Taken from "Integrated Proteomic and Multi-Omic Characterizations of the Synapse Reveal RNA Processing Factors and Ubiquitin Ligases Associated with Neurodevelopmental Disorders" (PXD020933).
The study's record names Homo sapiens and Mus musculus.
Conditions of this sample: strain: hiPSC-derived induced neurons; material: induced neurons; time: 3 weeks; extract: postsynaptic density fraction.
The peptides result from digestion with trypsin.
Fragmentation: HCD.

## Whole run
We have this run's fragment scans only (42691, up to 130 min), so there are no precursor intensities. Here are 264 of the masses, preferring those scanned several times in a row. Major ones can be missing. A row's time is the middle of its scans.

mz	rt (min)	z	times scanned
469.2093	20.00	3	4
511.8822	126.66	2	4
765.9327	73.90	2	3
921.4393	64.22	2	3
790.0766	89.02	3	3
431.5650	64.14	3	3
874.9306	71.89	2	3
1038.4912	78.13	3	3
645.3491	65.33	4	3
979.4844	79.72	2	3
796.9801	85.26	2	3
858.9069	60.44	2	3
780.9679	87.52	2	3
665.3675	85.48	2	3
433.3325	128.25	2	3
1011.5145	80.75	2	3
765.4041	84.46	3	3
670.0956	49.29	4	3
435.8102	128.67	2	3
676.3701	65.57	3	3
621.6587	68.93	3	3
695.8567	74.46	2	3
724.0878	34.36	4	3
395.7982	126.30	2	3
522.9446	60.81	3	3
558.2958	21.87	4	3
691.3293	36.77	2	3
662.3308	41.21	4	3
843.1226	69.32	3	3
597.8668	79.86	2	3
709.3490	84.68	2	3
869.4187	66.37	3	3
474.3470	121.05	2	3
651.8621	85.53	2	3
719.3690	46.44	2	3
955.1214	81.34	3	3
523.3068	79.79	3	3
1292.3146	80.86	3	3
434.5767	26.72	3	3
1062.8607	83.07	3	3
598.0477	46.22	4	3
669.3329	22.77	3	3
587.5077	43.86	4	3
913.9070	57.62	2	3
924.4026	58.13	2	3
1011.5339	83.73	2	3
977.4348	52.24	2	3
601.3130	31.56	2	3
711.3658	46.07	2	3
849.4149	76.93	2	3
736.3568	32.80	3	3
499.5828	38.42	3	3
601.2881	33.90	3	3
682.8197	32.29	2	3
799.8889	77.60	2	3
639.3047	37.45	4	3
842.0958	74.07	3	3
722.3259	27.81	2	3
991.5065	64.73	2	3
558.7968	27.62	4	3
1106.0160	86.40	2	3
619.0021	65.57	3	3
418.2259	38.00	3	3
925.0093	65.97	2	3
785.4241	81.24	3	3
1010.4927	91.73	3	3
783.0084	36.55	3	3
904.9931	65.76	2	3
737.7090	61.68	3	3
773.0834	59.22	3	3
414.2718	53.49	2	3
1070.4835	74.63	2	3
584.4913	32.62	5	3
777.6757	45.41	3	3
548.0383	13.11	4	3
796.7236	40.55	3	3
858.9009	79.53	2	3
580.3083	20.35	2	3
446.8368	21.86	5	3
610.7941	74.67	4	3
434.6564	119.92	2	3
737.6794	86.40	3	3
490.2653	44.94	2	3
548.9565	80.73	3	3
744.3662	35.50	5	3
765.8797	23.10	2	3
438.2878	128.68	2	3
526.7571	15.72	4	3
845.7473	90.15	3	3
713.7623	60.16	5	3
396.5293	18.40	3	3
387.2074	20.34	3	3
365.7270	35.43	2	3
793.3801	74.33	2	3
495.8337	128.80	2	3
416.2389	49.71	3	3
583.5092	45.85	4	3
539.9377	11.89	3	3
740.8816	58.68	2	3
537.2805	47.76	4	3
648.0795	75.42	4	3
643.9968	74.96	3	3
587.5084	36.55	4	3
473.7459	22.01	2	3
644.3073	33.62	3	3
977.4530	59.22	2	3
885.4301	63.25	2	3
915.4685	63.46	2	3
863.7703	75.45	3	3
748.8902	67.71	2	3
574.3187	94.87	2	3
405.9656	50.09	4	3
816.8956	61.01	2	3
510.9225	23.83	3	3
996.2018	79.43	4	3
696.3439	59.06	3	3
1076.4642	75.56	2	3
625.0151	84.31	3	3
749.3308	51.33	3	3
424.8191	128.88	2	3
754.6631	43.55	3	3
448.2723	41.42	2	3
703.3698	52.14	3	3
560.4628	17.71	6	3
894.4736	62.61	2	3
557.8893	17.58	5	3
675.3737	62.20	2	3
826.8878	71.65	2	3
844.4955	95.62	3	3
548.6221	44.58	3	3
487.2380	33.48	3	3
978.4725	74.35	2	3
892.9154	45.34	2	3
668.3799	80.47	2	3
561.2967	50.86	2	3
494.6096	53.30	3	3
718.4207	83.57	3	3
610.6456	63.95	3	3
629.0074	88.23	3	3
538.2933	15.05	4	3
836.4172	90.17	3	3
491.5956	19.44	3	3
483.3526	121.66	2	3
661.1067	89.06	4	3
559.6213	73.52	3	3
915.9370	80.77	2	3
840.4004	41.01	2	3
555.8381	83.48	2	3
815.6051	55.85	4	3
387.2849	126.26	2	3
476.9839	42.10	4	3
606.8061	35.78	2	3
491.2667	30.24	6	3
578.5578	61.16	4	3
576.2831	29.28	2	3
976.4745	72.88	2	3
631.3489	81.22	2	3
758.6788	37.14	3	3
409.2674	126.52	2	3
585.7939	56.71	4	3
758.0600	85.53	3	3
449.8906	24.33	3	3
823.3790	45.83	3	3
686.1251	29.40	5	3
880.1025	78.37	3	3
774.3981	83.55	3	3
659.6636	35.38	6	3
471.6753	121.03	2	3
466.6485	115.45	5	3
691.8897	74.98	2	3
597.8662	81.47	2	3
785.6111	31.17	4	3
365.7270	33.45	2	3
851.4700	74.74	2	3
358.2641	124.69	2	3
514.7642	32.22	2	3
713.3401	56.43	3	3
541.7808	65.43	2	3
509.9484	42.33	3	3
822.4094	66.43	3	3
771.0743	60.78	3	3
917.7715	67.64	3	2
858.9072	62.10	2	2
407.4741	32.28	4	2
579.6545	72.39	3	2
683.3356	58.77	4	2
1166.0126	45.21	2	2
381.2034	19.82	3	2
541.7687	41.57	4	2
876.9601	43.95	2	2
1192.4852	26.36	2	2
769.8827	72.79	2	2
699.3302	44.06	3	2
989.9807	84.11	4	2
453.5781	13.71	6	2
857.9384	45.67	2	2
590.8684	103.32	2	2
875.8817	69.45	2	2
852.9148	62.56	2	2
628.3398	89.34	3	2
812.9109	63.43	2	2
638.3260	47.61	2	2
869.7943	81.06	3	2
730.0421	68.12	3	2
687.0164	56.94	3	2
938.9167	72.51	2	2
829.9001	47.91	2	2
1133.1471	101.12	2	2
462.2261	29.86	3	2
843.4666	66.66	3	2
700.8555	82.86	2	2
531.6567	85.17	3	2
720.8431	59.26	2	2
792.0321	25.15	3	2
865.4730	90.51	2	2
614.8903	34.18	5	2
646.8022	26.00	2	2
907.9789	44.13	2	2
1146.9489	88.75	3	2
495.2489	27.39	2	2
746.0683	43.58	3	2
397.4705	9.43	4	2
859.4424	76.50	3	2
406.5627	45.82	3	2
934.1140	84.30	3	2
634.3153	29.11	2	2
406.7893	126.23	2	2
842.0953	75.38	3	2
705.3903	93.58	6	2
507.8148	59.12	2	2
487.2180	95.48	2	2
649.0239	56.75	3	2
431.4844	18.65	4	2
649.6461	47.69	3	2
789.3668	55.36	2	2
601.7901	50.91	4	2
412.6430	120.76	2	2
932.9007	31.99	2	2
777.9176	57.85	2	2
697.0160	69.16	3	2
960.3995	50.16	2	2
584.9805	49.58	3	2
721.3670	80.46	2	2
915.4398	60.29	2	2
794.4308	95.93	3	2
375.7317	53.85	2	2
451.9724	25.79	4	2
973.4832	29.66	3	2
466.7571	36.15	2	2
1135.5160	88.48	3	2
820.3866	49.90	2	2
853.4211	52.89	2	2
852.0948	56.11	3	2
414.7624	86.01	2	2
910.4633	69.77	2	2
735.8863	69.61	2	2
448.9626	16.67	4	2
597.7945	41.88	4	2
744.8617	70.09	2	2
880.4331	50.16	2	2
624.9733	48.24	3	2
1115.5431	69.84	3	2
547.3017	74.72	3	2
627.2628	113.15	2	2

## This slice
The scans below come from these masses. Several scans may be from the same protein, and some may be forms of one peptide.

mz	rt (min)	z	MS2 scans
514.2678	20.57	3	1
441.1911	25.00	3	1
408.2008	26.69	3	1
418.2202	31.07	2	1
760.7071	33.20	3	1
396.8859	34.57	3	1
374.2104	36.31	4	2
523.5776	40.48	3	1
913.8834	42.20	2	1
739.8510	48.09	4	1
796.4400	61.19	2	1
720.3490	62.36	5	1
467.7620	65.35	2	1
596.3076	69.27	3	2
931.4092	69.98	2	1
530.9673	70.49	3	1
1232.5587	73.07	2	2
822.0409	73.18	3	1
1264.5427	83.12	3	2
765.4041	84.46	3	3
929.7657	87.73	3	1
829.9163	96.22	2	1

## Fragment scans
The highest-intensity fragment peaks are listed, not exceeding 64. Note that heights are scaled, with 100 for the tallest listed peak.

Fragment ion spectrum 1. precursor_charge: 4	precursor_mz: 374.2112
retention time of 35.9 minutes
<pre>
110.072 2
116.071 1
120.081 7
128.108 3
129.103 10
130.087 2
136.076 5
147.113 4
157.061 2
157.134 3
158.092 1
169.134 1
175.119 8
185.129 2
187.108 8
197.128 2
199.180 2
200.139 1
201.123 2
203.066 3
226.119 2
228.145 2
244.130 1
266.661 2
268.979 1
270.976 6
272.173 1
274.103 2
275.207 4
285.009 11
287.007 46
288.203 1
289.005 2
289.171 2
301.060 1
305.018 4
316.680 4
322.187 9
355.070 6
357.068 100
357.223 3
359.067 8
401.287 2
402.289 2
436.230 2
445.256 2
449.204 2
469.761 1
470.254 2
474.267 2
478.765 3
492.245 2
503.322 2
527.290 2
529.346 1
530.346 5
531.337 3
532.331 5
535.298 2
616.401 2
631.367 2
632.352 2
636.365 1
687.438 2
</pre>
Identified fragments:
- 147.11: y1 +K
- 275.21: y2 +K
- 503.32: y4 +LD
- 616.40: y5 +L
- 687.44: y6 +A
- 445.26: y8(2+) +SD
- 200.14: b2 +AK
- 492.25: b4 +EY
- 129.10: y1-H2O
- 130.09: y1-NH3
- 187.11: y3-NH3(2+)
- 136.08: Imm-Y
Putative IDs: {"AKEYLSDALLDKK": "very likely, 90%"}

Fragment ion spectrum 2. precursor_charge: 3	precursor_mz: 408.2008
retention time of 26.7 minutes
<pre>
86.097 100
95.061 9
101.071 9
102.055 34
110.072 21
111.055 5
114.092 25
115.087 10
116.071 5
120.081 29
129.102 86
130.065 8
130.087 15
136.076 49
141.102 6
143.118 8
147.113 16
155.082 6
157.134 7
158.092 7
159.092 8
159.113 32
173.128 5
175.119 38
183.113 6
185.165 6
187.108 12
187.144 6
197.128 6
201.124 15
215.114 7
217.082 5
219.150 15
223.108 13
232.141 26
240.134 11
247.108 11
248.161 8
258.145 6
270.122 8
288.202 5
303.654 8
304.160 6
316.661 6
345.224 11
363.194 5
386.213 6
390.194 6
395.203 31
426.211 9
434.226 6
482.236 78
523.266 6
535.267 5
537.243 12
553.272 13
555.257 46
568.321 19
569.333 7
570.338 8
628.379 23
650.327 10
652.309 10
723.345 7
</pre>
Identified fragments:
- 175.12: y1 +R
- 232.14: y2 +G
- 395.20: y3 +Y
- 482.24: y4 +S
- 553.27: y5 +A
- 650.33: y6 +P
- 158.09: y1-NH3
- 215.11: y2-NH3
- 535.27: y5-H2O
- 316.66: y6-H2O(2+)
- 426.21: b3-H2O
- 555.26: b4-H2O
- 652.31: b5-H2O
- 723.35: b6-H2O
- 102.06: a1
- 136.08: Imm-Y
- 159.09: Imm-W
Putative IDs: {"EWKEPASYGR": "near certain, 98%"}

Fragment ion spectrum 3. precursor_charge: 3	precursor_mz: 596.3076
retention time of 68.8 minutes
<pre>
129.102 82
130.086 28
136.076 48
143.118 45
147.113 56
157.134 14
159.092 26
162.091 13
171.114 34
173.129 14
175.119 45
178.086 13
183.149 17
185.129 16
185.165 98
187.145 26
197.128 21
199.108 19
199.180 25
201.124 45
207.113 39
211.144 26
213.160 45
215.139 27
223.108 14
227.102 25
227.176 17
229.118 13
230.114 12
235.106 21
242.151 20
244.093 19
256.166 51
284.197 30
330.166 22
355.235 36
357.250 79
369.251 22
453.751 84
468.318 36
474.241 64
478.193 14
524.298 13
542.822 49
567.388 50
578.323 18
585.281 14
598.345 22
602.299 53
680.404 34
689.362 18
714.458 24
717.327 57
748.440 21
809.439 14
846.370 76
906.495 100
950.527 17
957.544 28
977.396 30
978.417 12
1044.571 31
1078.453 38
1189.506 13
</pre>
Identified fragments:
- 175.12: y1 +R
- 474.24: y4 +GNQ
- 602.30: y5 +Q
- 717.33: y6 +D
- 846.37: y7 +E
- 1078.45: y9 +TM
- 213.16: b2 +VI
- 284.20: b3 +A
- 355.24: b4 +A
- 468.32: b5 +L
- 585.28: y5-NH3
- 185.17: a2
- 256.17: internal IAA
- 369.25: internal IAAL
Putative IDs: {"VIAALLQTMEDQGNQR": "near certain, 99%"}

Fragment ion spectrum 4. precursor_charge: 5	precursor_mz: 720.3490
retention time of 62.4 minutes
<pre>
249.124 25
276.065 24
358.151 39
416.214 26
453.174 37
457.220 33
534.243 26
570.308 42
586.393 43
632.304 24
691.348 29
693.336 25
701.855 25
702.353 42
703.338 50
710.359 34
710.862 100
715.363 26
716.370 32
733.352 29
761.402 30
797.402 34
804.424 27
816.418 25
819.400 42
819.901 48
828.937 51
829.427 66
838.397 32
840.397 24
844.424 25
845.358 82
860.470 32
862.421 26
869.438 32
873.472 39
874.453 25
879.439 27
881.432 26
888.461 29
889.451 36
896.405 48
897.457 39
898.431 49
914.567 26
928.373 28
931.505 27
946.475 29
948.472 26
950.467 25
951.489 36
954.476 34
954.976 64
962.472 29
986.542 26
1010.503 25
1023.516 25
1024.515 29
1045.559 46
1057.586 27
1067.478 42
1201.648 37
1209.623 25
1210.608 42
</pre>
Identified fragments:
- 761.40: y6
- 860.47: y7 +V
- 931.51: y8 +A
- 1045.56: y9 +N
- 1201.65: y11 +GV
- 716.37: y13(2+) +TE
- 828.94: y15(2+) +PQ
- 1023.52: y18(2+) +FQN
- 358.15: b3 +GHY
- 457.22: b4 +V
- 570.31: b5 +L
- 845.36: b7 +C[+57.0215]D
- 840.40: b15-H2O(2+)
Putative IDs: {"GHYVLC[+57.0215]DFGSATNKFQNPQTEGVNAVEDEIKK with an M+2 precursor": "toss-up, 45%", "GHYVLC[+57.0215]DFGSATN[+0.9840]KFQNPQTEGVNAVEDEIKK with an M+1 precursor": "long shot, 15%", "GHYVLC[+57.0215]DFGSATNKFQN[+0.9840]PQTEGVNAVEDEIKK with an M+1 precursor": "long shot, 15%", "GHYVLC[+57.0215]DFGSATNKFQNPQ[+0.9840]TEGVNAVEDEIKK with an M+1 precursor": "long shot, 5%"}

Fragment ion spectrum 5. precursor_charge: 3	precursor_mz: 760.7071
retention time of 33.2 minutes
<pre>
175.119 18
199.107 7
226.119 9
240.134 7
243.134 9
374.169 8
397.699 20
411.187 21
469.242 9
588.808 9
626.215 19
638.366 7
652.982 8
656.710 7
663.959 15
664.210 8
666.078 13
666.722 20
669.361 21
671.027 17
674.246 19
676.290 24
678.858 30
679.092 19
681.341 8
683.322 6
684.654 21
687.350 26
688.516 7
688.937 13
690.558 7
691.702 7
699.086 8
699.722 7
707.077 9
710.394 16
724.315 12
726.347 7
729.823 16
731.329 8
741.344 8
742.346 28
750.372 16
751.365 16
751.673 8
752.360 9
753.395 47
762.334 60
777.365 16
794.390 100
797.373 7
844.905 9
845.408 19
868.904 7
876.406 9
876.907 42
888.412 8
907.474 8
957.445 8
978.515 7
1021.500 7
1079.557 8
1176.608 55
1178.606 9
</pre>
Identified fragments:
- 175.12: y1 +R
- 794.39: y7
- 397.70: y7(2+)
- 907.47: y8 +L
- 978.52: y9 +A
- 1079.56: y10 +T
- 1176.61: y11 +P
- 588.81: y11(2+)
- 374.17: b5
- 777.37: y7-NH3
- 888.41: y18-NH3(2+)
- 469.24: b6-H2O
Putative IDs: {"ASGSALGGESSAQPTALPQGEHAR with an M+1 precursor": "very likely, 85%"}

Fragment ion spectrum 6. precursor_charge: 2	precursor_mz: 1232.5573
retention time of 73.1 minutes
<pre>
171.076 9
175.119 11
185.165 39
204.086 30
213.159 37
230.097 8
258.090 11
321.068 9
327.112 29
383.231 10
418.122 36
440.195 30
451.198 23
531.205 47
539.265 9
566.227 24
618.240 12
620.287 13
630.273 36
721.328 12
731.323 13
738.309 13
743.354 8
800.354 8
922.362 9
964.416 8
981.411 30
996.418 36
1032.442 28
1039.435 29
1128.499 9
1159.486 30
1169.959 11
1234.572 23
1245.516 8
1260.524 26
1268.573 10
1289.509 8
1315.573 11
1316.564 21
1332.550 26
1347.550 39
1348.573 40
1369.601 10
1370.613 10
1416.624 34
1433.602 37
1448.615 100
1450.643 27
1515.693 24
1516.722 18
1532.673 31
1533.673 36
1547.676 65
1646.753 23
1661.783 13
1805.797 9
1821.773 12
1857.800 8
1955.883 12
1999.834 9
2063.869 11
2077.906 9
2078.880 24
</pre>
Identified fragments:
- 175.12: y1 +R
- 620.29: y5
- 721.33: y6 +T
- 996.42: y8 +GW[+31.9898]
- 1159.49: y9 +Y
- 1260.52: y10 +T
- 1347.55: y11 +S
- 1448.62: y12 +T
- 1547.68: y13 +V
- 2077.91: y17
- 1039.44: y17(2+)
- 213.16: b2 +LV
- 922.36: y7-NH3
- 1450.64: b13-H2O
- 185.17: a2
- 418.12: internal PC[+57.0215]C[+57.0215]
- 531.21: internal PC[+57.0215]C[+57.0215]I
- 630.27: internal PC[+57.0215]C[+57.0215]IV
- 731.32: internal PC[+57.0215]C[+57.0215]IVT
Putative IDs: {"LVSSPC[+57.0215]C[+57.0215]IVTSTYGW[+31.9898]TANMER": "very likely, 90%"}

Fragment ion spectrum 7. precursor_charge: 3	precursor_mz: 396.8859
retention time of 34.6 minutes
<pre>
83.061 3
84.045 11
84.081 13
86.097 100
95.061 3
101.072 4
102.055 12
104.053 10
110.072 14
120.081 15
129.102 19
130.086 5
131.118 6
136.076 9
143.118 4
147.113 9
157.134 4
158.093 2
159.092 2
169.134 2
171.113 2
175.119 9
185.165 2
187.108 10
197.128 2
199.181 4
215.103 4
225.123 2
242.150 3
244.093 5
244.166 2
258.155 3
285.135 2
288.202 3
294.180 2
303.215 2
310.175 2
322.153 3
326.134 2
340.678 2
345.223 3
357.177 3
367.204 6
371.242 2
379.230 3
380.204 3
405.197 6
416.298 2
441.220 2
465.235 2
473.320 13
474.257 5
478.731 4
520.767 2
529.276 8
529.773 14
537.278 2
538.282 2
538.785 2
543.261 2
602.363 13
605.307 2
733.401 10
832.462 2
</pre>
Identified fragments:
- 147.11: y1 +K
- 303.22: y2 +R
- 416.30: y3 +L
- 473.32: y4 +G
- 602.36: y5 +E
- 733.40: y6 +M
- 367.20: y6(2+)
- 474.26: y8(2+) +DV
- 538.28: y9(2+) +Q
- 242.15: b2 +IQ
- 357.18: b3 +D
- 129.10: y1-H2O
- 130.09: y1-NH3
- 529.28: y9-H2O(2+)
- 529.77: y9-NH3(2+)
- 225.12: b2-NH3
- 143.12: internal GL-CO
- 171.11: internal GL
- 187.11: internal DV-CO
- 215.10: internal DV
- 244.09: internal QD
- 84.05: Imm-E-H2O
- 84.08: Imm-K-NH3
- 86.10: Imm-L/I
- 101.07: Imm-Q
- 102.06: Imm-E
- 104.05: Imm-M
- 538.79: y9(2+) 13C
Putative IDs: {"IQDVMEGLRK": "near certain, 99%"}

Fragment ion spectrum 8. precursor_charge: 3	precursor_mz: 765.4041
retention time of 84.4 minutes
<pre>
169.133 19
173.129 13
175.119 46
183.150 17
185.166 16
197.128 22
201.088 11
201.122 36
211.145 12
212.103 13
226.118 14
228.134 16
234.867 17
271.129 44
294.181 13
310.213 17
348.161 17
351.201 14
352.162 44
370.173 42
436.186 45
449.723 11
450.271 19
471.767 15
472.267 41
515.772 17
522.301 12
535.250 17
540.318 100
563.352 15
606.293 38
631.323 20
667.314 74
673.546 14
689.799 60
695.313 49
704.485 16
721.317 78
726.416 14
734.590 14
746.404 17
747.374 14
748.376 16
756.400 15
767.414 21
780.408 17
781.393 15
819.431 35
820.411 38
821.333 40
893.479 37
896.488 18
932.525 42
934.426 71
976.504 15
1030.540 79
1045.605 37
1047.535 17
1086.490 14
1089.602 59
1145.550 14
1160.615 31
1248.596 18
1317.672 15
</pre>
Identified fragments:
- 436.19: y3 +C[+57.0215]EK
- 535.25: y4 +V
- 606.29: y5 +A
- 721.32: y6 +D
- 934.43: y8 +NV
- 1248.60: y11 +NSL
- 370.17: b5
- 819.43: b10
- 932.53: b11 +L
- 1045.61: b12 +L
- 352.16: b5-H2O
- 226.12: internal GPA
- 351.20: internal PGPV
- 450.27: internal PGPVV
- 563.35: internal PGPVVL
Putative IDs: {"GSGPAPGPVVLLNSLNVDAVC[+57.0215]EK with an M+1 precursor": "very likely, 90%"}

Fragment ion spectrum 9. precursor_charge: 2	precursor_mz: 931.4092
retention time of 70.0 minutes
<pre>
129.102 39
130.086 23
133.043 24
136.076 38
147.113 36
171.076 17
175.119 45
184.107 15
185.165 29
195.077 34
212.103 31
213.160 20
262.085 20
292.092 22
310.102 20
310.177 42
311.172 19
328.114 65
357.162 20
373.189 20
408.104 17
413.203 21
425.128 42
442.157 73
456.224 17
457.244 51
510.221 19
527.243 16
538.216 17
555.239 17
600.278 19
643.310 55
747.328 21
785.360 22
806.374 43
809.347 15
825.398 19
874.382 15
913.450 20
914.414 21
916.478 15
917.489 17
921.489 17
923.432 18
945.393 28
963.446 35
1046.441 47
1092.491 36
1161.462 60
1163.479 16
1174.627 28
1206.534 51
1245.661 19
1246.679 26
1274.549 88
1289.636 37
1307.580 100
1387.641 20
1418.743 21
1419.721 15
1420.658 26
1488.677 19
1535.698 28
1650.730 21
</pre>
Identified fragments:
- 147.11: y1 +K
- 310.18: y2 +Y
- 457.24: y3 +F
- 643.31: y5 +GE
- 806.37: y6 +Y
- 1206.53: y9 +QE[+14.0157]E
- 1307.58: y10 +T
- 1420.66: y11 +I
- 1535.70: y12 +D
- 1650.73: y13 +D
- 874.38: y14(2+) +P
- 212.10: b2 +NP
- 442.16: b4 +DD
- 555.24: b5 +I
- 129.10: y1-H2O
- 130.09: y1-NH3
- 195.08: b2-NH3
- 310.10: b3-NH3
- 425.13: b4-NH3
- 538.22: b5-NH3
- 184.11: a2
- 527.24: a5
- 328.11: internal PDD
- 136.08: Imm-Y
Putative IDs: {"NPDDITQE[+14.0157]EYGEFYK": "toss-up, 45%", "NPDDITQEE[+14.0157]YGEFYK": "toss-up, 45%"}

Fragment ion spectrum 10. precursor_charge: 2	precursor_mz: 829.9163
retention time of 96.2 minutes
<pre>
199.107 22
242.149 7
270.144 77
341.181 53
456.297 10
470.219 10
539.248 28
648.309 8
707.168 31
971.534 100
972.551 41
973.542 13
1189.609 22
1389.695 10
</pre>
Identified fragments:
- 648.31: y5
- 971.53: y8 +PLL
- 1189.61: y10 +SM
- 1389.70: y12 +AE
- 199.11: b2 +[+27.9949]-VA
- 270.14: b3 +A
- 341.18: b4 +A
- 470.22: b5 +E
- 539.25: b6-H2O
- 242.15: a3
Putative IDs: {"[+27.9949]-VAAAESMPLLLEC[+57.0215]AR": "toss-up, 40%"}

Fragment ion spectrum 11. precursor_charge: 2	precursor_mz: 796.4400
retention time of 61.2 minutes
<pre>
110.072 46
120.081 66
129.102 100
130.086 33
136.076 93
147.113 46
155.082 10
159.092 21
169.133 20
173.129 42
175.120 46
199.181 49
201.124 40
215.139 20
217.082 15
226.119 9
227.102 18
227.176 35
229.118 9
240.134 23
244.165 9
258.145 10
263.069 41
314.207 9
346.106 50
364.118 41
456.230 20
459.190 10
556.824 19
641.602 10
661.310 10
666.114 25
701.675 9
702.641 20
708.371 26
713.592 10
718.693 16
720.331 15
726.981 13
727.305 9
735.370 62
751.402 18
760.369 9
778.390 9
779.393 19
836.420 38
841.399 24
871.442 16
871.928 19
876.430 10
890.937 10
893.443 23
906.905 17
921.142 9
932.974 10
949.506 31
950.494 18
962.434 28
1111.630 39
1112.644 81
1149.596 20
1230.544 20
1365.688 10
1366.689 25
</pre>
Identified fragments:
- 147.11: y1 +K
- 735.37: y6
- 836.42: y7 +T
- 949.51: y8 +L
- 1149.60: y10 +SL
- 1365.69: y12 +SE
- 227.18: b2 +IL
- 314.21: b3 +S
- 129.10: y1-H2O
- 130.09: y1-NH3
- 258.15: y2-NH3
- 199.18: a2
- 136.08: Imm-Y
Putative IDs: {"ILSESLLTPAEYQK": "very likely, 90%"}

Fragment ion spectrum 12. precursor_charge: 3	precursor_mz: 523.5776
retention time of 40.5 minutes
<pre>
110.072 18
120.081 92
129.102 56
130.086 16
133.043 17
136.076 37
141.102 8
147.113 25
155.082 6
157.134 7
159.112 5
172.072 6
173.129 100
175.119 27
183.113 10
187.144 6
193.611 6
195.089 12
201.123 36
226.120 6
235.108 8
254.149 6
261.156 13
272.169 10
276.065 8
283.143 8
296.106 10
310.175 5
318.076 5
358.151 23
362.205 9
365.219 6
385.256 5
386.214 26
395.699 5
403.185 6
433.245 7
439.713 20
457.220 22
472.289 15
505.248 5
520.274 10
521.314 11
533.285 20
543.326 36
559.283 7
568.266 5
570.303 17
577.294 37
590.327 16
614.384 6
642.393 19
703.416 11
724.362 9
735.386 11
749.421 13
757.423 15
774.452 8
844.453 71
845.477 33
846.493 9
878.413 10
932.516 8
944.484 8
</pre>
Identified fragments:
- 147.11: y1 +K
- 261.16: y2 +N
- 362.21: y3 +T
- 433.25: y4 +A
- 520.27: y5 +S
- 577.29: y6 +G
- 724.36: y7 +F
- 195.09: b2 +GH
- 358.15: b3 +Y
- 457.22: b4 +V
- 570.30: b5 +L
- 129.10: y1-H2O
- 130.09: y1-NH3
- 559.28: y6-H2O
- 110.07: Imm-H
- 120.08: Imm-F
- 133.04: Imm-C(cam)
- 136.08: Imm-Y
Putative IDs: {"GHYVLC[+57.0215]DFGSATNK": "near certain, 99%"}
Likely also present: SISDVASPIR, 2+, precursor 522.79. Ions: y1 175.12, b2 201.12, y3 385.26, b4 403.19, y4 472.29, y5 543.33, y6 642.39, y7 757.42, y8 844.45

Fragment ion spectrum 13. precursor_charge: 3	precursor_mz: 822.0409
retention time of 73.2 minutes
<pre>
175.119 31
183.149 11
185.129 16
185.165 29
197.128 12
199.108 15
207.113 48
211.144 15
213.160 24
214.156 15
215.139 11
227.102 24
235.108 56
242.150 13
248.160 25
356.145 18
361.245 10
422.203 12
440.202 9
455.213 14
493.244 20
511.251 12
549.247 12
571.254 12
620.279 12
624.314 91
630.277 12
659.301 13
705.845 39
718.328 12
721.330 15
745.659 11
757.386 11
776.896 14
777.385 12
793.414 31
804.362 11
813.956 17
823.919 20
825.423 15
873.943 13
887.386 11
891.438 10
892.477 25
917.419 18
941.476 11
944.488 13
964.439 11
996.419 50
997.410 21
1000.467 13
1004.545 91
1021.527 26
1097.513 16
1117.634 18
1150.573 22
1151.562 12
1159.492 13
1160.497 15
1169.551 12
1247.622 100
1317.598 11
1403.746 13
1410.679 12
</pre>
Identified fragments:
- 175.12: y1 +R
- 549.25: y4 +NME
- 620.28: y5 +A
- 721.33: y6 +T
- 996.42: y8 +GW[+31.9898]
- 1159.49: y9 +Y
- 213.16: b2 +LV
- 917.42: b8
- 185.17: a2
- 1160.50: y9 13C
Putative IDs: {"LVSSPC[+57.0215]C[+57.0215]IVTSTYGW[+31.9898]TANMER": "toss-up, 40%"}

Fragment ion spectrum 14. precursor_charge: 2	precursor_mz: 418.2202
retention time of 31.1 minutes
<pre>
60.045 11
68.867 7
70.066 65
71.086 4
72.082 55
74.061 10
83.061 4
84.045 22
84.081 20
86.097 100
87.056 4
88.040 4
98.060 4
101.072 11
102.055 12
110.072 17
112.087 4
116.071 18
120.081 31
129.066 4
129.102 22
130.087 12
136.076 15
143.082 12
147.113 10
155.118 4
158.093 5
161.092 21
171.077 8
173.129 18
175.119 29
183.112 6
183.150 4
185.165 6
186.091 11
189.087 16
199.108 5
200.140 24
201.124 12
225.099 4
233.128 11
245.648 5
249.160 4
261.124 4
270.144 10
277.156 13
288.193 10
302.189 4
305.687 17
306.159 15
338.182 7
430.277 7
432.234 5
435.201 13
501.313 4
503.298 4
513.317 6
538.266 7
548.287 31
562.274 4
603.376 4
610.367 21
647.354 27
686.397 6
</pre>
Identified fragments:
- 175.12: y1 +R
- 306.16: y2 +M
- 435.20: y3 +E
- 548.29: y4 +L
- 647.35: y5 +V
- 189.09: b2 +ST
- 158.09: y1-NH3
- 171.08: b2-H2O
- 270.14: b3-H2O
- 60.05: a1
- 161.09: a2
- 72.08: Imm-V
- 74.06: Imm-T
- 84.05: Imm-E-H2O
- 86.10: Imm-L/I
- 102.06: Imm-E
- 112.09: Imm-R-NH3
Putative IDs: {"STVLEMR": "near certain, 99%"}

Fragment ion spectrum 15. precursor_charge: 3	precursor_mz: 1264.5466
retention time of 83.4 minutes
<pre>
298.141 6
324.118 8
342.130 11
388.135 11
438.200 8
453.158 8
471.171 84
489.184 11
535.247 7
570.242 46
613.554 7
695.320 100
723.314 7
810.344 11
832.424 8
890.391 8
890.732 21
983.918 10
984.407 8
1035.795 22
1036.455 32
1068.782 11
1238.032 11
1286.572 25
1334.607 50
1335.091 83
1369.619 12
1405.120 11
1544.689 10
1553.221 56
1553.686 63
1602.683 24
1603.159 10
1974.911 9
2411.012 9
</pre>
Identified fragments: nothing assigned
Putative IDs: unassigned

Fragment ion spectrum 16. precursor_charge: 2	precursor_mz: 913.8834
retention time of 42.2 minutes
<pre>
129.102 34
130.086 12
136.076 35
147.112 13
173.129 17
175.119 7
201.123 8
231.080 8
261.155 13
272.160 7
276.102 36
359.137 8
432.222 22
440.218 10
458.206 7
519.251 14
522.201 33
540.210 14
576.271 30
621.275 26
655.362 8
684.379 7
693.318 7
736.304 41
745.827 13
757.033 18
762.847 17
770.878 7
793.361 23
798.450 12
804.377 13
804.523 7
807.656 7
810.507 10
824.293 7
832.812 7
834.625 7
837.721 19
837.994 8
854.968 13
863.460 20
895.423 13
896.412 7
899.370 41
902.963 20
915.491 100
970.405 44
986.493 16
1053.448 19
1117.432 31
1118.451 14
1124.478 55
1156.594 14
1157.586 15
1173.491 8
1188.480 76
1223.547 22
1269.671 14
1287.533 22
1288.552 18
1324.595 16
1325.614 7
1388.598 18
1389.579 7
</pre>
Identified fragments:
- 147.11: y1 +K
- 261.16: y2 +N
- 432.22: y4 +GN
- 519.25: y5 +S
- 576.27: y6 +G
- 736.30: y7 +C[+57.0215]
- 899.37: y8 +Y
- 970.41: y9 +A
- 1117.43: y10 +M[+15.9949]
- 1188.48: y11 +A
- 1287.53: y12 +V
- 1388.60: y13 +T
- 276.10: b3 +SGM
- 540.21: b5 +YT
- 129.10: y1-H2O
- 130.09: y1-NH3
- 1124.48: y11-CH4SO
- 1223.55: y12-CH4SO
- 1324.60: y13-CH4SO
- 522.20: b5-H2O
- 621.28: b6-H2O
- 173.13: internal TV-CO
- 201.12: internal TV
- 272.16: internal TVA
- 136.08: Imm-Y
Putative IDs: {"SGMYTVAM[+15.9949]AYC[+57.0215]GSGNNK": "near certain, 99%"}

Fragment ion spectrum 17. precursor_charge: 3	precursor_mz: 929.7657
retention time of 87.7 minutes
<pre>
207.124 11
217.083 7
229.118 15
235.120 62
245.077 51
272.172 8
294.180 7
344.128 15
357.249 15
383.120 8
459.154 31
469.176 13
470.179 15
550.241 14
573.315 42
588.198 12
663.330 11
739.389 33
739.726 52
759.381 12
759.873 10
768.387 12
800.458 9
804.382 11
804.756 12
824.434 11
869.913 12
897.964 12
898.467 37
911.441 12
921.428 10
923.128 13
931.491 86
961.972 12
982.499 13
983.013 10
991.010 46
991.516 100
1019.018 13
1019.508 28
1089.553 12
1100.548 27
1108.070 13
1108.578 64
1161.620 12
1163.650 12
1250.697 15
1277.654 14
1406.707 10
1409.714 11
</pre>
Identified fragments:
- 357.25: y3 +PLK
- 1277.65: y12
- 1406.71: y13 +E
- 824.43: y15(2+) +LQ
- 897.96: y16(2+) +F
- 1019.02: y18(2+) +NQ
- 1100.55: y19(2+) +Y
- 344.13: b3 +C[+39.9949]SI
- 459.15: b4 +D
- 588.20: b5 +E
- 573.32: y10-H2O(2+)
- 759.38: y14-NH3(2+)
Putative IDs: {"C[+39.9949]SIDEYNQFLQEGGGSC[+57.0215]LFNKPLK": "toss-up, 40%"}

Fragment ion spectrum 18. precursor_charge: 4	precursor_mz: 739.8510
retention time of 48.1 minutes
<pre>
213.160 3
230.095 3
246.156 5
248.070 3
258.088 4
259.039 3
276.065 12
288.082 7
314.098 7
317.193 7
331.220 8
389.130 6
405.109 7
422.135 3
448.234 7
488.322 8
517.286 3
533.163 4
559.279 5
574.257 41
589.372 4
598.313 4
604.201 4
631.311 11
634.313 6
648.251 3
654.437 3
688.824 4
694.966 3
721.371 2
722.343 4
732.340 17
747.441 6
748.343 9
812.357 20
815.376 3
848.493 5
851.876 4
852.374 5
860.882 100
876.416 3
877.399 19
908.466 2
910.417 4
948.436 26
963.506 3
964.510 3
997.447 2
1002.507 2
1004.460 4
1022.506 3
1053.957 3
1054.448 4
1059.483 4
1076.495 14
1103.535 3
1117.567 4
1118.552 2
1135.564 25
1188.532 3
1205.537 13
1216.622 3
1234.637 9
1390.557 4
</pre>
Identified fragments:
- 331.22: y2 +RR
- 517.29: y4 +AD
- 1002.51: y8
- 631.31: y11(2+) +TTG
- 688.82: y12(2+) +D
- 732.34: y13(2+) +S
- 812.36: y14(2+) +C[+57.0215]
- 860.88: y15(2+) +P
- 574.26: y15(3+)
- 910.42: y16(2+) +V
- 1053.96: y19(2+) +N[+0.9840]GD
- 488.32: b4
- 589.37: b5 +T
- 747.44: b7 +SA
- 848.49: b8 +T
- 1135.56: b11 +N[+0.9840]GD
- 1234.64: b12 +V
- 948.44: b18(2+)
- 851.88: y15-H2O(2+)
- 852.37: y15-NH3(2+)
- 559.28: b11-H2O(2+)
- 1216.62: b12-H2O
- 213.16: internal LV
- 248.07: internal C[+57.0215]S
- 288.08: internal N[+0.9840]GD
- 389.13: internal TN[+0.9840]GD
Putative IDs: {"KFLVTSATN[+0.9840]GDVPC[+57.0215]SDTTGIQEDADRR with an M+2 precursor": "very likely, 90%"}

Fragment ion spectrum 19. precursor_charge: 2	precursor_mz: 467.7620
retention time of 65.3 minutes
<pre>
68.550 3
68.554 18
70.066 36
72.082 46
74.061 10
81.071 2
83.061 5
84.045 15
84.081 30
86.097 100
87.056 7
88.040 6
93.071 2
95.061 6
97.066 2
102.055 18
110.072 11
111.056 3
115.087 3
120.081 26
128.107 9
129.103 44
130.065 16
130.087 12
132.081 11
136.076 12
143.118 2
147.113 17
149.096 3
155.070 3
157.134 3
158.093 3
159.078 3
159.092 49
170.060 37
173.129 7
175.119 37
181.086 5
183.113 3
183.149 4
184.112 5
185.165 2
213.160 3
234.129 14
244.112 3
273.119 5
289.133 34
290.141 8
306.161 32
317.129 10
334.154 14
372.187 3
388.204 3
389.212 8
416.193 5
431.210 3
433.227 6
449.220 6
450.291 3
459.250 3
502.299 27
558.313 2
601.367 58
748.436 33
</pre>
Identified fragments:
- 175.12: y1 +R
- 290.14: y2 +D
- 389.21: y3 +V
- 502.30: y4 +L
- 601.37: y5 +V
- 748.44: y6 +F
- 334.15: b2 +WF
- 433.23: b3 +V
- 158.09: y1-NH3
- 273.12: y2-NH3
- 372.19: y3-NH3
- 306.16: a2
- 459.25: precursor-NH3(2+)
- 185.17: internal VL-CO
- 213.16: internal VL
- 72.08: Imm-V
- 86.10: Imm-L/I
- 88.04: Imm-D
- 120.08: Imm-F
- 159.09: Imm-W
Putative IDs: {"WFVLVDR": "near certain, 99%"}

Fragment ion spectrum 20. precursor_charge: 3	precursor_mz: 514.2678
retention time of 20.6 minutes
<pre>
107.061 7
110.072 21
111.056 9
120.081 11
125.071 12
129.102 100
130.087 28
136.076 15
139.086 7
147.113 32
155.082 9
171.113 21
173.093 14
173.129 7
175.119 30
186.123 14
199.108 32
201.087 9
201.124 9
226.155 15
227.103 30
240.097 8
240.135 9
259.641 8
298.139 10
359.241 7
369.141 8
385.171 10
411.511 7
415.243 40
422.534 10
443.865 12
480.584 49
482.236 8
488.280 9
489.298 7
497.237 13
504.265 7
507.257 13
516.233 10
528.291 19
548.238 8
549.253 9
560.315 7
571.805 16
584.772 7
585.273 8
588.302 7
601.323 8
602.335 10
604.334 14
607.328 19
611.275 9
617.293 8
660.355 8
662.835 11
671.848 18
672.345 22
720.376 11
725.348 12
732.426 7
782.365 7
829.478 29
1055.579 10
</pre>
Identified fragments:
- 147.11: y1 +K
- 489.30: y4 +QTL
- 604.33: y5 +D
- 732.43: y6 +K
- 829.48: y7 +P
- 415.24: y7(2+)
- 1055.58: y9 +PE
- 528.29: y9(2+)
- 571.81: y10(2+) +S
- 607.33: y11(2+) +A
- 671.85: y12(2+) +E
- 720.38: y13(2+) +P
- 480.58: y13(3+)
- 199.11: b2 +TP
- 129.10: y1-H2O
- 130.09: y1-NH3
- 662.84: y12-H2O(2+)
- 171.11: a2
- 298.14: internal PEA
- 385.17: internal PEAS
- 672.35: y12(2+) 13C
Putative IDs: {"TPEASPEPKDQTLK": "near certain, 99%"}

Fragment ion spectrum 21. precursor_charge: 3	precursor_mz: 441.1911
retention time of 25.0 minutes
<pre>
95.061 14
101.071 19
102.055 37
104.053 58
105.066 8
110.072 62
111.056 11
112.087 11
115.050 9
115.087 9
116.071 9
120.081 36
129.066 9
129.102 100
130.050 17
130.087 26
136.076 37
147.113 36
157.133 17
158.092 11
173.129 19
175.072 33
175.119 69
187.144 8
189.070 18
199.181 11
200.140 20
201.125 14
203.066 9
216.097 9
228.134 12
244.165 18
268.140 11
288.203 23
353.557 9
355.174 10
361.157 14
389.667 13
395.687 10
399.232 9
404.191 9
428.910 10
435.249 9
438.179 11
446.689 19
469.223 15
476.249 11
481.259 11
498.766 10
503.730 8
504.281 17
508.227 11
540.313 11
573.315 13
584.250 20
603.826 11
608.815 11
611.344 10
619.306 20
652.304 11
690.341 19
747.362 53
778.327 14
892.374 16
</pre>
Identified fragments:
- 175.12: y1 +R
- 469.22: y3 +YM
- 584.25: y4 +D
- 361.16: y5(2+) +H
- 778.33: y6 +G
- 389.67: y6(2+)
- 892.37: y7 +N
- 446.69: y7(2+)
- 203.07: b2 +DS
- 158.09: y1-NH3
- 438.18: y7-NH3(2+)
- 175.07: a2
- 104.05: Imm-M
- 110.07: Imm-H
- 112.09: Imm-R-NH3
- 136.08: Imm-Y
Putative IDs: {"DSNINGHDYMR": "near certain, 99%"}

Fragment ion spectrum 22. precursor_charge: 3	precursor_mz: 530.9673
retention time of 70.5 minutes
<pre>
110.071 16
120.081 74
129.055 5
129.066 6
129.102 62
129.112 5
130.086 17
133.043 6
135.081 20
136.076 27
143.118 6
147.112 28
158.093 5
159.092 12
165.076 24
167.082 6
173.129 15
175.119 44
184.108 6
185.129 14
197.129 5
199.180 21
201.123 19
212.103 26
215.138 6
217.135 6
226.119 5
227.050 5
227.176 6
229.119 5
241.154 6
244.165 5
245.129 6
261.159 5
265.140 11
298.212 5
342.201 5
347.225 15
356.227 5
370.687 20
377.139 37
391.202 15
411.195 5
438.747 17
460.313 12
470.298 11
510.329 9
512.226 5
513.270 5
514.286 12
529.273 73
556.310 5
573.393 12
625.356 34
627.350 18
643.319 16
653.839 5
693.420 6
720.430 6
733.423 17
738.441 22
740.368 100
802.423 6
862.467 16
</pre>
Identified fragments:
- 175.12: y1 +R
- 529.27: y4 +PQE
- 265.14: y4(2+)
- 643.32: y5 +N
- 740.37: y6 +P
- 370.69: y6(2+)
- 510.33: b4
- 625.36: b5 +D
- 738.44: b6 +I
- 158.09: y1-NH3
- 720.43: b6-H2O
- 241.15: a2
- 342.20: internal IDI
- 470.30: internal LKID
Putative IDs: {"[+26.0157]-ELKIDIIPNPQER": "likely, 75%"}

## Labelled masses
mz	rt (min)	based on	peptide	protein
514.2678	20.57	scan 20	TPEASPEPKDQTLK	PSMD1
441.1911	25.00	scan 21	DSNINGHDYMR	KIDINS220
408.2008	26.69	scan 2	EWKEPASYGR	PLEKHA6
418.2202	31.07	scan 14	STVLEMR	KIDINS220
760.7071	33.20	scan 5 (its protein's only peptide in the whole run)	ASGSALGGESSAQPTALPQGEHAR with an M+1 precursor	GREB1 (rests on one peptide)
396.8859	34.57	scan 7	IQDVMEGLRK	PLEKHA6
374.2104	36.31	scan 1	AKEYLSDALLDKK	KIDINS220
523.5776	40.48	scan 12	GHYVLC[+57.0215]DFGSATNK	AAK1
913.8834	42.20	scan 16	SGMYTVAM[+15.9949]AYC[+57.0215]GSGNNK	PSMD1
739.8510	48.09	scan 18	KFLVTSATN[+0.9840]GDVPC[+57.0215]SDTTGIQEDADRR with an M+2 precursor	KIDINS220
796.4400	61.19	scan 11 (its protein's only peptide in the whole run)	ILSESLLTPAEYQK	GREB1 (rests on one peptide)
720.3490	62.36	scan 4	GHYVLC[+57.0215]DFGSATNKFQNPQTEGVNAVEDEIKK with an M+2 precursor (uncertain)	AAK1
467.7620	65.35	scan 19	WFVLVDR	PLEKHA6
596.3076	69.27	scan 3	VIAALLQTMEDQGNQR	IPO5
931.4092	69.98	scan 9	NPDDITQE[+14.0157]EYGEFYK (site uncertain)	HSP90AB1
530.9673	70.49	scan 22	[+26.0157]-ELKIDIIPNPQER (uncertain)	HSP90AB1 (or a close relative), if the peptide is right
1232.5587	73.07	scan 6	LVSSPC[+57.0215]C[+57.0215]IVTSTYGW[+31.9898]TANMER	HSP90AB1
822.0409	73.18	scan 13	LVSSPC[+57.0215]C[+57.0215]IVTSTYGW[+31.9898]TANMER (only a guess)	HSP90AB1, if the peptide is right
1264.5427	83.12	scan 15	no label	-
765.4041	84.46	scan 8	GSGPAPGPVVLLNSLNVDAVC[+57.0215]EK with an M+1 precursor	KIDINS220
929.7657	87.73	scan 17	C[+39.9949]SIDEYNQFLQEGGGSC[+57.0215]LFNKPLK (only a guess)	ADAM11, if the peptide is right
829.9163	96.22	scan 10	[+27.9949]-VAAAESMPLLLEC[+57.0215]AR (only a guess)	IPO5, if the peptide is right

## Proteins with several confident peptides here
- Scans 1, 8, 14, 18 and 21: 5 peptides of Kinase D-interacting substrate of 220 kDa (KIDINS220, Q9ULH0). These scans cover residues 825-835, 854-880, 1196-1218, 1271-1277 and 1569-1581 of its 1771 residues.
- Scans 2, 7 and 19: 3 peptides of Pleckstrin homology domain-containing family A member 6 (PLEKHA6, Q9Y2H5). These scans cover residues 81-87, 408-417 and 655-664 of its 1048 residues.
- Scans 4 and 12: 2 peptides of AP2-associated protein kinase 1 (AAK1, Q2M2I8). These scans cover residues 188-219 of its 961 residues.
- Scans 5 and 11: 2 peptides of Protein GREB1 (GREB1, Q4ZG55). These scans cover residues 572-585 and 1136-1159 of its 1949 residues.
- Scans 6 and 9: 2 peptides of Heat shock protein HSP 90-beta (HSP90AB1, P08238). These scans cover residues 292-306 and 584-604 of its 724 residues. Scans 13 and 22 may belong here too.
- Scans 16 and 20: 2 peptides of 26S proteasome non-ATPase regulatory subunit 1 (PSMD1, Q99460). These scans cover residues 311-324 and 581-597 of its 953 residues.